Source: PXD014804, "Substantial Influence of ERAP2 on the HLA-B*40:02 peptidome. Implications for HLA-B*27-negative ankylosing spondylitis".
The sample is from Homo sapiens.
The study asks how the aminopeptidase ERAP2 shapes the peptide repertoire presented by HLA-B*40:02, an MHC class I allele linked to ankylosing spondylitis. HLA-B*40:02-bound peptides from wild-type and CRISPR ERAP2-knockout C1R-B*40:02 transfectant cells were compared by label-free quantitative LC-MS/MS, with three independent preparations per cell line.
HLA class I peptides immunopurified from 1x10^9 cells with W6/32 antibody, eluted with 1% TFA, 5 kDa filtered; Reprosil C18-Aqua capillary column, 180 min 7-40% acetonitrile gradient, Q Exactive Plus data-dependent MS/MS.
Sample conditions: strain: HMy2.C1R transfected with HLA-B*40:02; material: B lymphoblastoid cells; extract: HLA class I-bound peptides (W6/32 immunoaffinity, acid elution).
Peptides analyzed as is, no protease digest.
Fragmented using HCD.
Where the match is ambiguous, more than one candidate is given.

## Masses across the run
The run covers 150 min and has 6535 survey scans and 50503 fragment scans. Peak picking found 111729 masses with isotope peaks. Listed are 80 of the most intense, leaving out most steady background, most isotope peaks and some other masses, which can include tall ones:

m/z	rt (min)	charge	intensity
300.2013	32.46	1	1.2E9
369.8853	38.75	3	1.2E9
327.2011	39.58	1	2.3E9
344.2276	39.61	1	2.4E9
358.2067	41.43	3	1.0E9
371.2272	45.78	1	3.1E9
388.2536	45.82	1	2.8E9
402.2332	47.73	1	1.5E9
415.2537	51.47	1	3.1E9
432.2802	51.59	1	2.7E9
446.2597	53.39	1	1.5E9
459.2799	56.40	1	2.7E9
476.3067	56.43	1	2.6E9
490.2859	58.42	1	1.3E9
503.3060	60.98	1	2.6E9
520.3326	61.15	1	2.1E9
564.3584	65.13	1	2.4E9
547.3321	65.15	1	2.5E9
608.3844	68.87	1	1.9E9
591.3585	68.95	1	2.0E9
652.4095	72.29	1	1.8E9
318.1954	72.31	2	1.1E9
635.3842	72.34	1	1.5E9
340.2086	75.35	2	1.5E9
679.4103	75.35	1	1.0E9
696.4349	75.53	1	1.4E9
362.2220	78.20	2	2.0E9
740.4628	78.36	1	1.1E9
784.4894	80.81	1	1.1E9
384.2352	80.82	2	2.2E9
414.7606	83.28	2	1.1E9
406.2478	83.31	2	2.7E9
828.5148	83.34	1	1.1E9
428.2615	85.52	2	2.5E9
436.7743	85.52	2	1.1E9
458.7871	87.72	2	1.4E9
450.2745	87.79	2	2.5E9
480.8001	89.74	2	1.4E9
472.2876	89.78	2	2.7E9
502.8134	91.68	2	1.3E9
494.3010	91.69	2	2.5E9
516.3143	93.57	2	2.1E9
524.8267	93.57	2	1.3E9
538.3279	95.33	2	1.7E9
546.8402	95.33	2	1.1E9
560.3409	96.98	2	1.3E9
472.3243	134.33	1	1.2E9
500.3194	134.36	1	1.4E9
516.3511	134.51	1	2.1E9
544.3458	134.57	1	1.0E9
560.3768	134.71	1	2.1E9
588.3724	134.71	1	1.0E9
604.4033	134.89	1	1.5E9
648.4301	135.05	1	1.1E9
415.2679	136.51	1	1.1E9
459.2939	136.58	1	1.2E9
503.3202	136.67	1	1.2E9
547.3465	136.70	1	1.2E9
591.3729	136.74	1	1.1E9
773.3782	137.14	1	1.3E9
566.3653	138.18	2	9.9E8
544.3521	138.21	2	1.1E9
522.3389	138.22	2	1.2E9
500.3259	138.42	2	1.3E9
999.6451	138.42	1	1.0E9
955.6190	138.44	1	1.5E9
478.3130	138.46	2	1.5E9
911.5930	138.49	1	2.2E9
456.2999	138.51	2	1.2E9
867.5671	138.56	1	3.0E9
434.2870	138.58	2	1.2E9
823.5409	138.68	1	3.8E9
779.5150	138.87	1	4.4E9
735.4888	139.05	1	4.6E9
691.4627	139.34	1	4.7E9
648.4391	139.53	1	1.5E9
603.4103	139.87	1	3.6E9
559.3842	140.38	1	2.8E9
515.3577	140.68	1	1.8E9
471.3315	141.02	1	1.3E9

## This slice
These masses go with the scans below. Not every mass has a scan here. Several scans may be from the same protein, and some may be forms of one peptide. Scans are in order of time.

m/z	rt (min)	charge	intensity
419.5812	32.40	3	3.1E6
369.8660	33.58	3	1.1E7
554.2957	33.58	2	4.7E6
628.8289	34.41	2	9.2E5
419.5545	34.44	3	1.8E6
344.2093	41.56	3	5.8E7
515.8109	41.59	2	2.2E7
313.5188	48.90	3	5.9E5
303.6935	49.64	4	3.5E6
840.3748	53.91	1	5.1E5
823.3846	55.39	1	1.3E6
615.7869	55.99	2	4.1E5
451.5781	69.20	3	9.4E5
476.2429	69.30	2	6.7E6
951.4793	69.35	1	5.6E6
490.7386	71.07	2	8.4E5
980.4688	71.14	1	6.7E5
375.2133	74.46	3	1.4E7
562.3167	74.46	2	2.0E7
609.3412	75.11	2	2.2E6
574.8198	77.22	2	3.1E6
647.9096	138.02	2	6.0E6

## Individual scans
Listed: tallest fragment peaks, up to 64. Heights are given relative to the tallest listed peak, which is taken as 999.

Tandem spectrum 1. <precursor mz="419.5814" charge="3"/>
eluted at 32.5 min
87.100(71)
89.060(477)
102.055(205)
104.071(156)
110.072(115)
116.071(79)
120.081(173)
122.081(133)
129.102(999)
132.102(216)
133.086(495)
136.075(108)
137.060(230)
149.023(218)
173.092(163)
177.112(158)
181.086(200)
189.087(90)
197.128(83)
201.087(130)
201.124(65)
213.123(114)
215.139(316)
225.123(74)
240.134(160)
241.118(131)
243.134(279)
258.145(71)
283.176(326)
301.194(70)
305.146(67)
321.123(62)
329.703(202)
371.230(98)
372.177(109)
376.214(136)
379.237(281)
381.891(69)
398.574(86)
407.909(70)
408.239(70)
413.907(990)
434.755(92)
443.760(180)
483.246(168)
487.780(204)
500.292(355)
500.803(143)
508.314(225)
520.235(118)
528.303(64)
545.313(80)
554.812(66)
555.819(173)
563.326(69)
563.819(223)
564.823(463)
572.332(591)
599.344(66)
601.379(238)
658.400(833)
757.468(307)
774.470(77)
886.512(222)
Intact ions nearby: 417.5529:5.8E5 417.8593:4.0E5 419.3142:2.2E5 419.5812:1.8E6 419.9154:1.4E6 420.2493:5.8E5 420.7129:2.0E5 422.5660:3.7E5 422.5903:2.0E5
Peaks accounted for: 132.102 (y1 +I), 601.379 (y6), 301.194 (y6^2+), 658.400 (y7 +G), 329.703 (y7^2+), 757.468 (y8 +V), 379.237 (y8^2+), 886.512 (y9 +E), 443.760 (y9^2+), 564.823 (y11^2+ +EI), 258.145 (b2 +KE), 371.230 (b3 +I), 599.344 (b5 +EV), 563.326 (b11^2+), 434.755 (y9-H2O^2+), 555.819 (y11-H2O^2+), 240.134 (b2-H2O), 241.118 (b2-NH3), 177.112 (b3-H2O^2+), 483.246 (b4-NH3), 554.812 (b11-NH3^2+), 413.907 (p-NH3^3+), 215.139 (EI-CO internal), 225.123 (EI-H2O internal), 243.134 (EI internal), 372.177 (EIE internal), 102.055 (immonium E)
Top hit: KEIEVGGGRKAI
Match confidence: 99%
Protein: Small ribosomal subunit protein eS7 (RPS7, P62081)

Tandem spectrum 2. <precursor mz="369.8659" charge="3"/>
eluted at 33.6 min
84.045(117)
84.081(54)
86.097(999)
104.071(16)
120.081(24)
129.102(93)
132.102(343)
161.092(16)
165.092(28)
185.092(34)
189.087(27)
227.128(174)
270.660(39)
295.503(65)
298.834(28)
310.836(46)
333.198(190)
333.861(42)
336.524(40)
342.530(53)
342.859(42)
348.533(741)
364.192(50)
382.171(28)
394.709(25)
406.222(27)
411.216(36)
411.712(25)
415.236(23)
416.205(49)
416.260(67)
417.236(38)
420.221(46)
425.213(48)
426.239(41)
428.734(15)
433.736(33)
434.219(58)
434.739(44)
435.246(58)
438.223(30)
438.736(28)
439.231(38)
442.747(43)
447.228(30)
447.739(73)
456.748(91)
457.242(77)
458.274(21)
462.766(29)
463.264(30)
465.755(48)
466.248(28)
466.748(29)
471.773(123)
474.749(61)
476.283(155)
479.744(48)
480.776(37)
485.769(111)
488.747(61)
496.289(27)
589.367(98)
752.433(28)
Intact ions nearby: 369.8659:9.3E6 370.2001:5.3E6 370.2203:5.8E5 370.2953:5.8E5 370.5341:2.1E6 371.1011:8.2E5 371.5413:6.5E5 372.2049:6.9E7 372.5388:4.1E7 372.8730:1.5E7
Peaks accounted for: 132.102 (y1 +L), 476.283 (y4 +RST), 589.367 (y5 +I), 416.260 (y7^2+ +NK), 480.776 (y8^2+ +E), 394.709 (b6^2+), 438.223 (b7^2+ +S), 488.747 (b8^2+ +T), 458.274 (y4-H2O), 471.773 (y8-H2O^2+), 479.744 (b8-H2O^2+), 348.533 (p-CH4SO^3+), 364.192 (p-NH3^3+), 84.045 (immonium E-H2O), 84.081 (immonium K-NH3), 86.097 (immonium L/I)
Top hit: M[Oxidation]ENKIRSTL
Match confidence: 99%
Protein: F-actin-capping protein subunit beta (CAPZB, P47756)

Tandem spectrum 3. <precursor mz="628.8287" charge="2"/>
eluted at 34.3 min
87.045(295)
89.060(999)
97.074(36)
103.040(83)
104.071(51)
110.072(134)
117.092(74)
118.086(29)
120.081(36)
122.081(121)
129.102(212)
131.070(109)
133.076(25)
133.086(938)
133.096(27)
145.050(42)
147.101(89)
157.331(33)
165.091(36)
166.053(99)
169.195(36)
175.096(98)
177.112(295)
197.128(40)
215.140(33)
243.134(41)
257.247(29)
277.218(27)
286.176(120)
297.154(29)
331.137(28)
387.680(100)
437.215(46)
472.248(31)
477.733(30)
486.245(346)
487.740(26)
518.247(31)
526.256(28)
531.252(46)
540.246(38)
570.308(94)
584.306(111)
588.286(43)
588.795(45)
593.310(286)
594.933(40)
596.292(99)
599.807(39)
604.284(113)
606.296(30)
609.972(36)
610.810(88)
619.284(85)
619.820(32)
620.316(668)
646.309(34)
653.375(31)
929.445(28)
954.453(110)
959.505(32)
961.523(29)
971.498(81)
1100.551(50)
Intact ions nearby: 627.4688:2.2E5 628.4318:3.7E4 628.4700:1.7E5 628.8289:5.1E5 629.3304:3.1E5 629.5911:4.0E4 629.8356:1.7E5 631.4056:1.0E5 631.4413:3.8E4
Peaks accounted for: 286.176 (y3 +PVA), 653.375 (y6 +PNR), 1100.551 (y10), 604.284 (b5), 486.245 (b8^2+ +PNR), 584.306 (b10^2+ +PV), 954.453 (b8-NH3), 477.733 (b8-NH3^2+), 526.256 (b9-NH3^2+), 619.820 (p-H2O^2+), 620.316 (p-NH3^2+), 120.081 (immonium F)
Top hit: REFGNPNRPVA
Match confidence: 90%
Protein: 18S rRNA aminocarboxypropyltransferase (TSR3, Q9UJK0)

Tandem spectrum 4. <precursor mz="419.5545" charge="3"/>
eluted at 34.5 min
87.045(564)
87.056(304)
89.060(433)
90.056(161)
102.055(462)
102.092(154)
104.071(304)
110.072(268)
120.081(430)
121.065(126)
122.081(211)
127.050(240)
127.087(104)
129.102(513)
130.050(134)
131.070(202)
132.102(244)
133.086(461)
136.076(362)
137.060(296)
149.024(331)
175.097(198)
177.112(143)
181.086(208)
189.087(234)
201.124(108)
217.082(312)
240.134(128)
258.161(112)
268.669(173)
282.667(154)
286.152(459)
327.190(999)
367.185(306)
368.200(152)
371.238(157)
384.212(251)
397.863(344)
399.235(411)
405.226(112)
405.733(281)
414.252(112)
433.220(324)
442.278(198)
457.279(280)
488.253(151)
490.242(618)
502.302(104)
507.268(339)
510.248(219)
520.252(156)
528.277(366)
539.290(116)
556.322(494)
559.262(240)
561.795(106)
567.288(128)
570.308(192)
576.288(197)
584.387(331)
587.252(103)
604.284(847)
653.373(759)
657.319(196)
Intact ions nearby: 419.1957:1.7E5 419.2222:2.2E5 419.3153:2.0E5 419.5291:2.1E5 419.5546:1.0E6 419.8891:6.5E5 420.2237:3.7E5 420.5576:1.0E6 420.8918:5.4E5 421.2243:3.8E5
Peaks accounted for: 90.056 (y1 +A), 442.278 (y4 +RPV), 556.322 (y5 +N), 653.373 (y6 +P), 327.190 (y6^2+), 384.212 (y7^2+ +N), 286.152 (b2 +RE), 433.220 (b3 +F), 490.242 (b4 +G), 604.284 (b5 +N), 539.290 (y5-NH3), 587.252 (b5-NH3), 405.226 (a3), 576.288 (a5), 87.056 (immonium N), 102.055 (immonium E), 120.081 (immonium F)
Top hit: REFGNPNRPVA
Match confidence: 99%
Protein: 18S rRNA aminocarboxypropyltransferase (TSR3, Q9UJK0)

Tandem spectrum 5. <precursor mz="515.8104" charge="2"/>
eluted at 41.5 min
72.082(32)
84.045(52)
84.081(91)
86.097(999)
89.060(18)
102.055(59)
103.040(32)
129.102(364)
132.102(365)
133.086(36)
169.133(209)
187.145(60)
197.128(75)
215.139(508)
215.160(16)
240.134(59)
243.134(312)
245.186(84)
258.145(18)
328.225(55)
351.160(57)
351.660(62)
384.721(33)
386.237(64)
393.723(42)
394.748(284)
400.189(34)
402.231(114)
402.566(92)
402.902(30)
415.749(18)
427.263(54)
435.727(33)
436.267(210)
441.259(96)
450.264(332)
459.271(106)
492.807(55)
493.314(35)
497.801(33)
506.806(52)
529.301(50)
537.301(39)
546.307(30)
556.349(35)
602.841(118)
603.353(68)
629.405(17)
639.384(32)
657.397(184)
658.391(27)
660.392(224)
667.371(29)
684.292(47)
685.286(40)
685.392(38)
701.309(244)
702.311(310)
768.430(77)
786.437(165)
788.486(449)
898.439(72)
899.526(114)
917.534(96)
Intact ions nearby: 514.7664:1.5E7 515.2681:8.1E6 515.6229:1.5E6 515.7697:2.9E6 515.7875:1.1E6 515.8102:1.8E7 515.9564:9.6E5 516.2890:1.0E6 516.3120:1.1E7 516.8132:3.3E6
Peaks accounted for: 132.102 (y1 +L), 245.186 (y2 +L), 660.392 (y6), 788.486 (y7 +K), 394.748 (y7^2+), 917.534 (y8 +E), 459.271 (y8^2+), 243.134 (b2 +LE), 556.349 (b5 +KGK), 685.392 (b6 +E), 786.437 (b7 +T), 393.723 (b7^2+), 899.526 (b8 +L), 450.264 (b8^2+), 328.225 (y3-H2O), 386.237 (y7-NH3^2+), 667.371 (b6-H2O), 768.430 (b7-H2O), 384.721 (b7-H2O^2+), 441.259 (b8-H2O^2+), 215.139 (a2), 657.397 (a6), 506.806 (p-H2O^2+), 240.134 (EK-H2O internal), 258.145 (EK internal), 84.045 (immonium E-H2O), 84.081 (immonium K-NH3), 86.097 (immonium L/I), 102.055 (immonium E)
Top hit: LEKGKETLL
Match confidence: 99%
Protein: HLA class I histocompatibility antigen, alpha chain E (HLA-E, P13747)

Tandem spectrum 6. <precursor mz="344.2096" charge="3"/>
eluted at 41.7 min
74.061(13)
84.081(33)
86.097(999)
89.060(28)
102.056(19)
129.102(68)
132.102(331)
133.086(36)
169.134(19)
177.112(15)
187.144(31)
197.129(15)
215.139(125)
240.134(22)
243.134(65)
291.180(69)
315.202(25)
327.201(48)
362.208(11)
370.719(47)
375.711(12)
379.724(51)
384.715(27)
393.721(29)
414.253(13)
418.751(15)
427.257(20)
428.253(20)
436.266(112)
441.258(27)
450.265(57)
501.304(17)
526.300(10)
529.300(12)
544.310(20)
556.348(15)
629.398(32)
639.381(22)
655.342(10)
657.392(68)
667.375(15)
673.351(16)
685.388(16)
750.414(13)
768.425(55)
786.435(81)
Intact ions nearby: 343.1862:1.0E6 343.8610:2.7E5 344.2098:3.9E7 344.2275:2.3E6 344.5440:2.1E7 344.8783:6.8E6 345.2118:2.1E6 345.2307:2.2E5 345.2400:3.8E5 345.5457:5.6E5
The same neutral mass as scan 5, in a different charge state and at about the same time. Recurring here: scan 5's b2, b5, b6, b7, b7^2+, b8^2+ and y1.
Peaks accounted for: 132.102 (y1 +L), 243.134 (b2 +LE), 428.253 (b4 +KG), 556.348 (b5 +K), 685.388 (b6 +E), 786.435 (b7 +T), 393.721 (b7^2+), 450.265 (b8^2+ +L), 177.112 (b3-H2O^2+), 667.375 (b6-H2O), 768.425 (b7-H2O), 384.715 (b7-H2O^2+), 441.258 (b8-H2O^2+), 215.139 (a2), 657.392 (a6), 74.061 (immonium T), 84.081 (immonium K-NH3), 86.097 (immonium L/I), 102.056 (immonium E)
Top hit: LEKGKETLL
Match confidence: 99%
Protein: HLA class I histocompatibility antigen, alpha chain E (HLA-E, P13747)

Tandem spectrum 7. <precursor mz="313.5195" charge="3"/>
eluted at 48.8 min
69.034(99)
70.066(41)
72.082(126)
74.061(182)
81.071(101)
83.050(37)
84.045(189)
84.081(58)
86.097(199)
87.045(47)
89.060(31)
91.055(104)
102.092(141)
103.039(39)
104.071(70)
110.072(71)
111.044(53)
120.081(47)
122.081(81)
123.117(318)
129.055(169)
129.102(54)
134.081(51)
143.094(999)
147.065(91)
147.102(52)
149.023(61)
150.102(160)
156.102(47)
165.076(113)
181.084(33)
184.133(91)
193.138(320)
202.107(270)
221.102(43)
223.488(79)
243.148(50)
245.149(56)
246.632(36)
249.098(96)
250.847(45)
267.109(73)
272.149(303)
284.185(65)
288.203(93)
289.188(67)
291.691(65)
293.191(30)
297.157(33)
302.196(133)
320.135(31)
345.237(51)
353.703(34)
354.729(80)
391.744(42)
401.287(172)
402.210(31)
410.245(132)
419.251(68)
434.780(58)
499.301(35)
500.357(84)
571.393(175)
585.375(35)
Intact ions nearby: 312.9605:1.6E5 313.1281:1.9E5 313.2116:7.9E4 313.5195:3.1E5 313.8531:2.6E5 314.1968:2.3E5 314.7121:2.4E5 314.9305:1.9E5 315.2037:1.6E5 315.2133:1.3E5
Peaks accounted for: 288.203 (y2 +RL), 401.287 (y3 +I), 500.357 (y4 +V), 571.393 (y5 +A), 354.729 (y6^2+ +H), 419.251 (y7^2+ +E), 410.245 (y7-H2O^2+), 74.061 (a1), 72.082 (immonium V), 84.045 (immonium E-H2O), 86.097 (immonium L/I), 110.072 (immonium H)
Top hit: TEHAVIRL
Match confidence: 99%
Protein: Adenosine deaminase (ADA, P00813)

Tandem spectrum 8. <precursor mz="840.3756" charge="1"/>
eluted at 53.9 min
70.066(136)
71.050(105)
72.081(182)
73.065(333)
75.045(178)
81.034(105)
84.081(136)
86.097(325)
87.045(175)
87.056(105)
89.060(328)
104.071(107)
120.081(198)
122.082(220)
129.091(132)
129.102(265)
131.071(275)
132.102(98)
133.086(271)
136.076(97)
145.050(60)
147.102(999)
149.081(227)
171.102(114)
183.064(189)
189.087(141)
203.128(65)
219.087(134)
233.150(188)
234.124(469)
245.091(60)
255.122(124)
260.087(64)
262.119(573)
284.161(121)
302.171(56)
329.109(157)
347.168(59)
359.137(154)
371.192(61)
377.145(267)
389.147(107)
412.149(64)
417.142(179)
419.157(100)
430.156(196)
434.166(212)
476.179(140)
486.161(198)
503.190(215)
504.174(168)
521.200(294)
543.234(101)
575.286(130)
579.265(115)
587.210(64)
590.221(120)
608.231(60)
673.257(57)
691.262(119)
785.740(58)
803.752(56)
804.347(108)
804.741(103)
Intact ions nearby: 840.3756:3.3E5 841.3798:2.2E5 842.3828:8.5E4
Peaks accounted for: 132.102 (y1 +L), 233.150 (y2 +T), 579.265 (y6), 262.119 (b2 +NF), 377.145 (b3 +D), 434.166 (b4 +G), 521.200 (b5 +S), 608.231 (b6 +S), 302.171 (y3-H2O), 417.142 (b4-NH3), 503.190 (b5-H2O), 504.174 (b5-NH3), 590.221 (b6-H2O), 87.056 (a1), 234.124 (a2), 260.087 (DGS internal), 86.097 (immonium L/I), 120.081 (immonium F)
Top hit: NFDGSSTL
Match confidence: 99%
Protein: Glutamine synthetase (GLUL, P15104)

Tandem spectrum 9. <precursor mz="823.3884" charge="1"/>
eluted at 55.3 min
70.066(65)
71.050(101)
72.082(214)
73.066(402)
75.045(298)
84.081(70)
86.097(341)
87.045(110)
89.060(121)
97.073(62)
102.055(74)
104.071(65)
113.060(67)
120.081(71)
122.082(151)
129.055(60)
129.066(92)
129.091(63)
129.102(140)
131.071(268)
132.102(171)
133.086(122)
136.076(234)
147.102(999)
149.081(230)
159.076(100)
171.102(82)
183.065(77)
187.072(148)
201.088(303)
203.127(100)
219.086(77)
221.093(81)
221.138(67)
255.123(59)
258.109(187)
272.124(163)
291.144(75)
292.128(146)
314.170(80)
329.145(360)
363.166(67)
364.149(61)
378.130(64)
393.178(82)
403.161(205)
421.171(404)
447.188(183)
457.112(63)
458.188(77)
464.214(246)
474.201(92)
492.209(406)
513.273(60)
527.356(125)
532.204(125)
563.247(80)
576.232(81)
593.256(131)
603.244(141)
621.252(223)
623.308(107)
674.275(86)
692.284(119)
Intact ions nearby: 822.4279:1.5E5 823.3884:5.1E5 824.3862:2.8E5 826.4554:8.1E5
Peaks accounted for: 132.102 (y1 +L), 623.308 (y6), 201.088 (b2 +AE), 364.149 (b3 +Y), 421.171 (b4 +G), 492.209 (b5 +A), 621.252 (b6 +E), 692.284 (b7 +A), 314.170 (y3-H2O), 403.161 (b4-H2O), 474.201 (b5-H2O), 603.244 (b6-H2O), 674.275 (b7-H2O), 393.178 (a4), 464.214 (a5), 593.256 (a6), 258.109 (GAE internal), 272.124 (AEA internal), 292.128 (YGA internal), 329.145 (GAEA internal), 86.097 (immonium L/I), 102.055 (immonium E), 136.076 (immonium Y)
Top hit: AEYGAEAL
Match confidence: 75%
Alternatives: TDGFAEAI [10%]
More than one sequence is compatible with the scan.
Protein: Hemoglobin subunit alpha (HBA, P01966, Bos taurus) (or a close relative), a common contaminant, if the peptide is right

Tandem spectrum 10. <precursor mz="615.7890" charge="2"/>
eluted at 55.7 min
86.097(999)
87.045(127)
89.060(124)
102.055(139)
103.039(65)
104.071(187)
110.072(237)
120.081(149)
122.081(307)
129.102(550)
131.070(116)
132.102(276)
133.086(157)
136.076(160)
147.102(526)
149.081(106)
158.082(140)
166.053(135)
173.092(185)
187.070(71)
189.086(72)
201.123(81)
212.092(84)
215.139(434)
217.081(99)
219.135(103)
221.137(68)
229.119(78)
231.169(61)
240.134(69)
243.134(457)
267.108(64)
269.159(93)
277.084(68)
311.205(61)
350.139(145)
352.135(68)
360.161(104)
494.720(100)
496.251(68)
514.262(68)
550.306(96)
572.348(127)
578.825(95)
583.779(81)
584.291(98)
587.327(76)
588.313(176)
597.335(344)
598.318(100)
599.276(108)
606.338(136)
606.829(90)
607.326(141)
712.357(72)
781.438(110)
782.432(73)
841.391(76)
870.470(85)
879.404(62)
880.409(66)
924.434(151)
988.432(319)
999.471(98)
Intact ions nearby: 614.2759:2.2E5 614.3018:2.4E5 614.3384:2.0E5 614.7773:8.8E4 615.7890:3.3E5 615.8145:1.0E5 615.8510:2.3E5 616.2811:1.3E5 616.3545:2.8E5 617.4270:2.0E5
Peaks accounted for: 132.102 (y1 +L), 219.135 (y2 +S), 599.276 (y5 +NEH), 712.357 (y6 +L), 841.391 (y7 +E), 988.432 (y8 +M[Oxidation]), 494.720 (y8^2+), 243.134 (b2 +LE), 201.123 (y2-H2O), 924.434 (y8-CH4SO), 215.139 (a2), 86.097 (immonium L/I), 102.055 (immonium E), 110.072 (immonium H)
Top hit: LEM[Oxidation]ELNEHSL
Match confidence: 99%
Protein: Prefoldin subunit 2 (PFDN2, Q9UHV9)

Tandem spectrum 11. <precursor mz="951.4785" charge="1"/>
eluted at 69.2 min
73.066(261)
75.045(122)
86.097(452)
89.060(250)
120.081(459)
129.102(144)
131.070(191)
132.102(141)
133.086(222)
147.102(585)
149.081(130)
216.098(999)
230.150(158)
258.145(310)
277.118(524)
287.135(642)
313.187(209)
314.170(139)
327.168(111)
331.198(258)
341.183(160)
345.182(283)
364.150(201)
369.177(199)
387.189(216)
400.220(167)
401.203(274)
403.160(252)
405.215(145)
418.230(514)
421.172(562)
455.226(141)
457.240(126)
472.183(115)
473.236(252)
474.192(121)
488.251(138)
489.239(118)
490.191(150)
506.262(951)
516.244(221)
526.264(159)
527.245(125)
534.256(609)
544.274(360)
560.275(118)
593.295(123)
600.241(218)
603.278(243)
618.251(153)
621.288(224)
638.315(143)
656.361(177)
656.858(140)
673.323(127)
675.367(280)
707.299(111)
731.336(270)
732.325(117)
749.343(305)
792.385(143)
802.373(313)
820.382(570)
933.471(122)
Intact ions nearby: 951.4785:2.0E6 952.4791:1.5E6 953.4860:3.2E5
Peaks accounted for: 132.102 (y1 +L), 331.198 (y3 +QA), 418.230 (y4 +S), 675.367 (y7 +SGI), 277.118 (b2 +FE), 364.150 (b3 +S), 421.172 (b4 +G), 534.256 (b5 +I), 621.288 (b6 +S), 749.343 (b7 +Q), 820.382 (b8 +A), 313.187 (y3-H2O), 400.220 (y4-H2O), 401.203 (y4-NH3), 403.160 (b4-H2O), 516.244 (b5-H2O), 603.278 (b6-H2O), 731.336 (b7-H2O), 732.325 (b7-NH3), 802.373 (b8-H2O), 506.262 (a5), 593.295 (a6), 792.385 (a8), 933.471 (p-H2O), 216.098 (SQ internal), 258.145 (SGI internal), 287.135 (SQA internal), 387.189 (ESGI internal), 86.097 (immonium L/I), 120.081 (immonium F)
Top hit: FESGISQAL
Match confidence: 99%
Protein: Small ribosomal subunit protein eS7 (RPS7, P62081)

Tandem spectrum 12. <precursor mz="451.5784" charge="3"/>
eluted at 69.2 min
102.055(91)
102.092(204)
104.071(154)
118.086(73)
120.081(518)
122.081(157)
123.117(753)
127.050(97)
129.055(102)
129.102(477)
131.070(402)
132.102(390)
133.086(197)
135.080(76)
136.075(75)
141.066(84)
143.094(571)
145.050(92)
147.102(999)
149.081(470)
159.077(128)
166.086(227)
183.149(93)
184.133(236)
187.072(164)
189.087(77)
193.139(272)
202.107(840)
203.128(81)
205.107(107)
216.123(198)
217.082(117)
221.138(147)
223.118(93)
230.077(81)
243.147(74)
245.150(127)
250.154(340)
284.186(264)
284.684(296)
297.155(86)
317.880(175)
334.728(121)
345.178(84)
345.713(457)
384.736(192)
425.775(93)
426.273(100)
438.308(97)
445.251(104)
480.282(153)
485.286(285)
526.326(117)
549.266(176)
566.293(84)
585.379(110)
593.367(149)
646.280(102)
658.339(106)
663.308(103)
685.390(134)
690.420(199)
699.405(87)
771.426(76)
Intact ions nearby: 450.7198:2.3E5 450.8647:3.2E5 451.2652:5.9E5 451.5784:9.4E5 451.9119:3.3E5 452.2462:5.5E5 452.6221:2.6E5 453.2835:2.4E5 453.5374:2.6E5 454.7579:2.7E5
Peaks accounted for: 166.086 (y1 +F), 480.282 (y4 +KVS), 593.367 (y5 +I), 690.420 (y6 +P), 345.713 (y6^2+), 549.266 (b5), 663.308 (b6 +N), 646.280 (b6-NH3), 102.055 (immonium E), 120.081 (immonium F)
Top hit: KEFSGNPIKVSF
Match confidence: 90%
Protein: RNA-binding protein FUS (FUS, P35637)

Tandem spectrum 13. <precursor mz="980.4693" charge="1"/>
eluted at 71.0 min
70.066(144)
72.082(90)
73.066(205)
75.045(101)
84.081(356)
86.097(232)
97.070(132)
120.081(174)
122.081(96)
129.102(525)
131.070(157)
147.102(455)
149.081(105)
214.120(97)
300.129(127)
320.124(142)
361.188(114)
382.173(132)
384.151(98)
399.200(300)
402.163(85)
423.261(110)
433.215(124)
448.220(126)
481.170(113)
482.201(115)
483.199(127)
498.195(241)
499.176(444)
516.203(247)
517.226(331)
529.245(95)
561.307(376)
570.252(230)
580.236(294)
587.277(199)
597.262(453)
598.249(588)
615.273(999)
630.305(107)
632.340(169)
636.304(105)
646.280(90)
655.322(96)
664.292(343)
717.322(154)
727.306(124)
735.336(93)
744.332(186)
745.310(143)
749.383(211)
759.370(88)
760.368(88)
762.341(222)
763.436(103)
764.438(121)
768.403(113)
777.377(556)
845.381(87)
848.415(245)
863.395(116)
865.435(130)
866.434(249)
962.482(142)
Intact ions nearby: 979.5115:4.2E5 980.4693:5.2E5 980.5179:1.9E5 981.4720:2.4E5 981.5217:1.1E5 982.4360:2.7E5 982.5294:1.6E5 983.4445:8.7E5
Peaks accounted for: 402.163 (b5), 516.203 (b6 +N), 615.273 (b7 +V), 762.341 (b8 +F), 863.395 (b9 +T), 561.307 (y5-H2O), 632.340 (y6-H2O), 384.151 (b5-H2O), 498.195 (b6-H2O), 499.176 (b6-NH3), 597.262 (b7-H2O), 598.249 (b7-NH3), 744.332 (b8-H2O), 745.310 (b8-NH3), 845.381 (b9-H2O), 587.277 (a7), 300.129 (GGAN internal), 361.188 (NVF internal), 72.082 (immonium V), 120.081 (immonium F)
Top hit: SEGGANVFTV
Match confidence: 99%
Protein: Aspartate--tRNA ligase, cytoplasmic (DARS1, P14868)

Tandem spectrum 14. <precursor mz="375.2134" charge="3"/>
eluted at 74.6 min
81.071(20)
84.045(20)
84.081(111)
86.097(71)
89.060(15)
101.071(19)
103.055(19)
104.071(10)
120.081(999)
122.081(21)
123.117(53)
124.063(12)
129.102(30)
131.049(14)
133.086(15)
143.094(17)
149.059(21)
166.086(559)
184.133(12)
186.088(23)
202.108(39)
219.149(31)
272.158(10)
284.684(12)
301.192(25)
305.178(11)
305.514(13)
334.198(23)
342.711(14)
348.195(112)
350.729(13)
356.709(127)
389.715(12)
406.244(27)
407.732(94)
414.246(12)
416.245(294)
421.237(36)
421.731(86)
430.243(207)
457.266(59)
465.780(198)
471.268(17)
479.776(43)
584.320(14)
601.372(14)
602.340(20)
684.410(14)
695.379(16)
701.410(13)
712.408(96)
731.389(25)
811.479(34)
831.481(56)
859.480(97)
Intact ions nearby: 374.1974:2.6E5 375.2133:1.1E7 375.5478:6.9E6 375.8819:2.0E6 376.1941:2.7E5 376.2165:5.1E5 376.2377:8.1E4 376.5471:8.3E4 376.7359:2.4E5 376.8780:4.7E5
Peaks accounted for: 166.086 (y1 +F), 414.246 (b3 +KER), 712.408 (b6 +IGQ), 356.709 (b6^2+), 859.480 (b7 +F), 430.243 (b7^2+), 479.776 (b8^2+ +V), 695.379 (b6-NH3), 348.195 (b6-NH3^2+), 421.237 (b7-H2O^2+), 421.731 (b7-NH3^2+), 471.268 (b8-NH3^2+), 684.410 (a6), 831.481 (a7), 186.088 (GQ internal), 84.045 (immonium E-H2O), 84.081 (immonium K-NH3), 86.097 (immonium L/I), 101.071 (immonium Q), 120.081 (immonium F)
Top hit: KERIGQFVF
Match confidence: 99%
Protein: L-aminoadipate-semialdehyde dehydrogenase-phosphopantetheinyl transferase (AASDHPPT, Q9NRN7)

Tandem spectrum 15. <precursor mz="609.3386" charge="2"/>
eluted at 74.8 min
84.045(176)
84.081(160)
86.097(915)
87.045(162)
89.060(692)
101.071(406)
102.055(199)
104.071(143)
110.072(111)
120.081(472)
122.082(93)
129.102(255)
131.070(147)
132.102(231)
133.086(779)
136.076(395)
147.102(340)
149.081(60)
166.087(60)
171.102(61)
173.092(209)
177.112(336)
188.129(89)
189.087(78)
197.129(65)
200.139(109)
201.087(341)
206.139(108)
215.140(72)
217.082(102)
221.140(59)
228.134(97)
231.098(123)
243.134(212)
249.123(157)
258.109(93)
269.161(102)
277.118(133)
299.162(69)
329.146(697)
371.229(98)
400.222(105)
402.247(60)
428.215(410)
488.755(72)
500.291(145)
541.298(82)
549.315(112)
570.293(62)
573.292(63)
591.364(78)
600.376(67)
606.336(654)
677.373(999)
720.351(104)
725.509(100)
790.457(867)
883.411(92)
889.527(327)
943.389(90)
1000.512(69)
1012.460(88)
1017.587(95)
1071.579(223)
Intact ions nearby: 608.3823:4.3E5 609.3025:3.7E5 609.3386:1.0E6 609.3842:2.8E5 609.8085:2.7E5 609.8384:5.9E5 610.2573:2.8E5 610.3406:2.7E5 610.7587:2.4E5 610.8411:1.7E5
Peaks accounted for: 132.102 (y1 +L), 402.247 (y3 +NR), 549.315 (y4 +F), 606.336 (y5 +G), 677.373 (y6 +A), 790.457 (y7 +I), 889.527 (y8 +V), 1017.587 (y9 +Q), 201.087 (b2 +AE), 329.146 (b3 +Q), 428.215 (b4 +V), 541.298 (b5 +I), 173.092 (a2), 400.222 (a4), 200.139 (QV-CO internal), 228.134 (QV internal), 258.109 (EQ internal), 84.045 (immonium E-H2O), 86.097 (immonium L/I), 101.071 (immonium Q), 102.055 (immonium E), 120.081 (immonium F)
Top hit: AEQVIAGFNRL
Match confidence: 99%
Protein: Prefoldin subunit 2 (PFDN2, Q9UHV9)

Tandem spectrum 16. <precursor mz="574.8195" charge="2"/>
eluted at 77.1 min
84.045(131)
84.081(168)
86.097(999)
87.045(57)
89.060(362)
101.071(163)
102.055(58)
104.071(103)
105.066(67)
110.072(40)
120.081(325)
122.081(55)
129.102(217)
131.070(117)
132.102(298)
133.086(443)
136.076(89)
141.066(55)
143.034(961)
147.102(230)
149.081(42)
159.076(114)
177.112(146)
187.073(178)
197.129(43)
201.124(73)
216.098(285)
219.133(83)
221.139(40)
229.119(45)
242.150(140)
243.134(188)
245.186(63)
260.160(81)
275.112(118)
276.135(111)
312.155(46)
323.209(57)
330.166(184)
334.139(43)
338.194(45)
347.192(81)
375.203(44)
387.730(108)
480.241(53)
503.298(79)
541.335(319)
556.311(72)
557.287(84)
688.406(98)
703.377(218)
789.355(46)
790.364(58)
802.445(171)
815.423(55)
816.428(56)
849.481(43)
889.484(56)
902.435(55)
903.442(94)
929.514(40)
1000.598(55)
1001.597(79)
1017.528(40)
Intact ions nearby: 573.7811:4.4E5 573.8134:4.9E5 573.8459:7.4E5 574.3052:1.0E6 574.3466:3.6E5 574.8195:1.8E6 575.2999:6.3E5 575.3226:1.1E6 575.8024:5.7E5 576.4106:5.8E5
Peaks accounted for: 132.102 (y1 +L), 260.160 (y2 +Q), 347.192 (y3 +S), 849.481 (y7), 187.073 (b2 +GE), 556.311 (b5 +IKQ), 703.377 (b6 +F), 802.445 (b7 +V), 889.484 (b8 +S), 1017.528 (b9 +Q), 242.150 (y2-H2O), 243.134 (y2-NH3), 330.166 (y3-NH3), 159.076 (a2), 375.203 (QFV internal), 503.298 (KQFV internal), 84.045 (immonium E-H2O), 84.081 (immonium K-NH3), 86.097 (immonium L/I), 101.071 (immonium Q), 102.055 (immonium E), 120.081 (immonium F)
Top hit: GEIKQFVSQL
Match confidence: 99%
Protein: Vacuolar protein sorting-associated protein 33A (VPS33A, Q96AX1)

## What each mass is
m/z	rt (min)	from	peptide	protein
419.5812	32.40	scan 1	KEIEVGGGRKAI	RPS7
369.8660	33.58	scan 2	M[Oxidation]ENKIRSTL	CAPZB
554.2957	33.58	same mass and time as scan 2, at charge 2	M[Oxidation]ENKIRSTL	CAPZB
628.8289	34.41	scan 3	REFGNPNRPVA	TSR3
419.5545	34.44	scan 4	REFGNPNRPVA	TSR3
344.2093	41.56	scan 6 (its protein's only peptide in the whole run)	LEKGKETLL	HLA-E (rests on one peptide)
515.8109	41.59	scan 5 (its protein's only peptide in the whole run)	LEKGKETLL	HLA-E (rests on one peptide)
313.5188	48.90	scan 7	TEHAVIRL	ADA
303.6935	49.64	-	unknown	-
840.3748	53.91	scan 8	NFDGSSTL	GLUL
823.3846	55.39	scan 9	AEYGAEAL (uncertain)	HBA of Bos taurus (or a close relative), a contaminant, if the peptide is right
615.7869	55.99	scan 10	LEM[Oxidation]ELNEHSL	PFDN2
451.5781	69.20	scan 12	KEFSGNPIKVSF	FUS
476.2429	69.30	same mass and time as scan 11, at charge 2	FESGISQAL	RPS7
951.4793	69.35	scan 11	FESGISQAL	RPS7
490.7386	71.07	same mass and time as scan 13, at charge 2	SEGGANVFTV	DARS1
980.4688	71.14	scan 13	SEGGANVFTV	DARS1
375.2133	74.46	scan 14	KERIGQFVF	AASDHPPT
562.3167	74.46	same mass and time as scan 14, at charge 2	KERIGQFVF	AASDHPPT
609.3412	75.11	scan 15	AEQVIAGFNRL	PFDN2
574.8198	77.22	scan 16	GEIKQFVSQL	VPS33A
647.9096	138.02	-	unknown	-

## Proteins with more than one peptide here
- Scans 1 and 11: 2 peptides of Small ribosomal subunit protein eS7 (RPS7, P62081). These scans cover residues 19-27 and 49-60 of its 194 residues.
- Scans 10 and 15: 2 peptides of Prefoldin subunit 2 (PFDN2, Q9UHV9). These scans cover residues 23-33 and 47-56 of its 154 residues.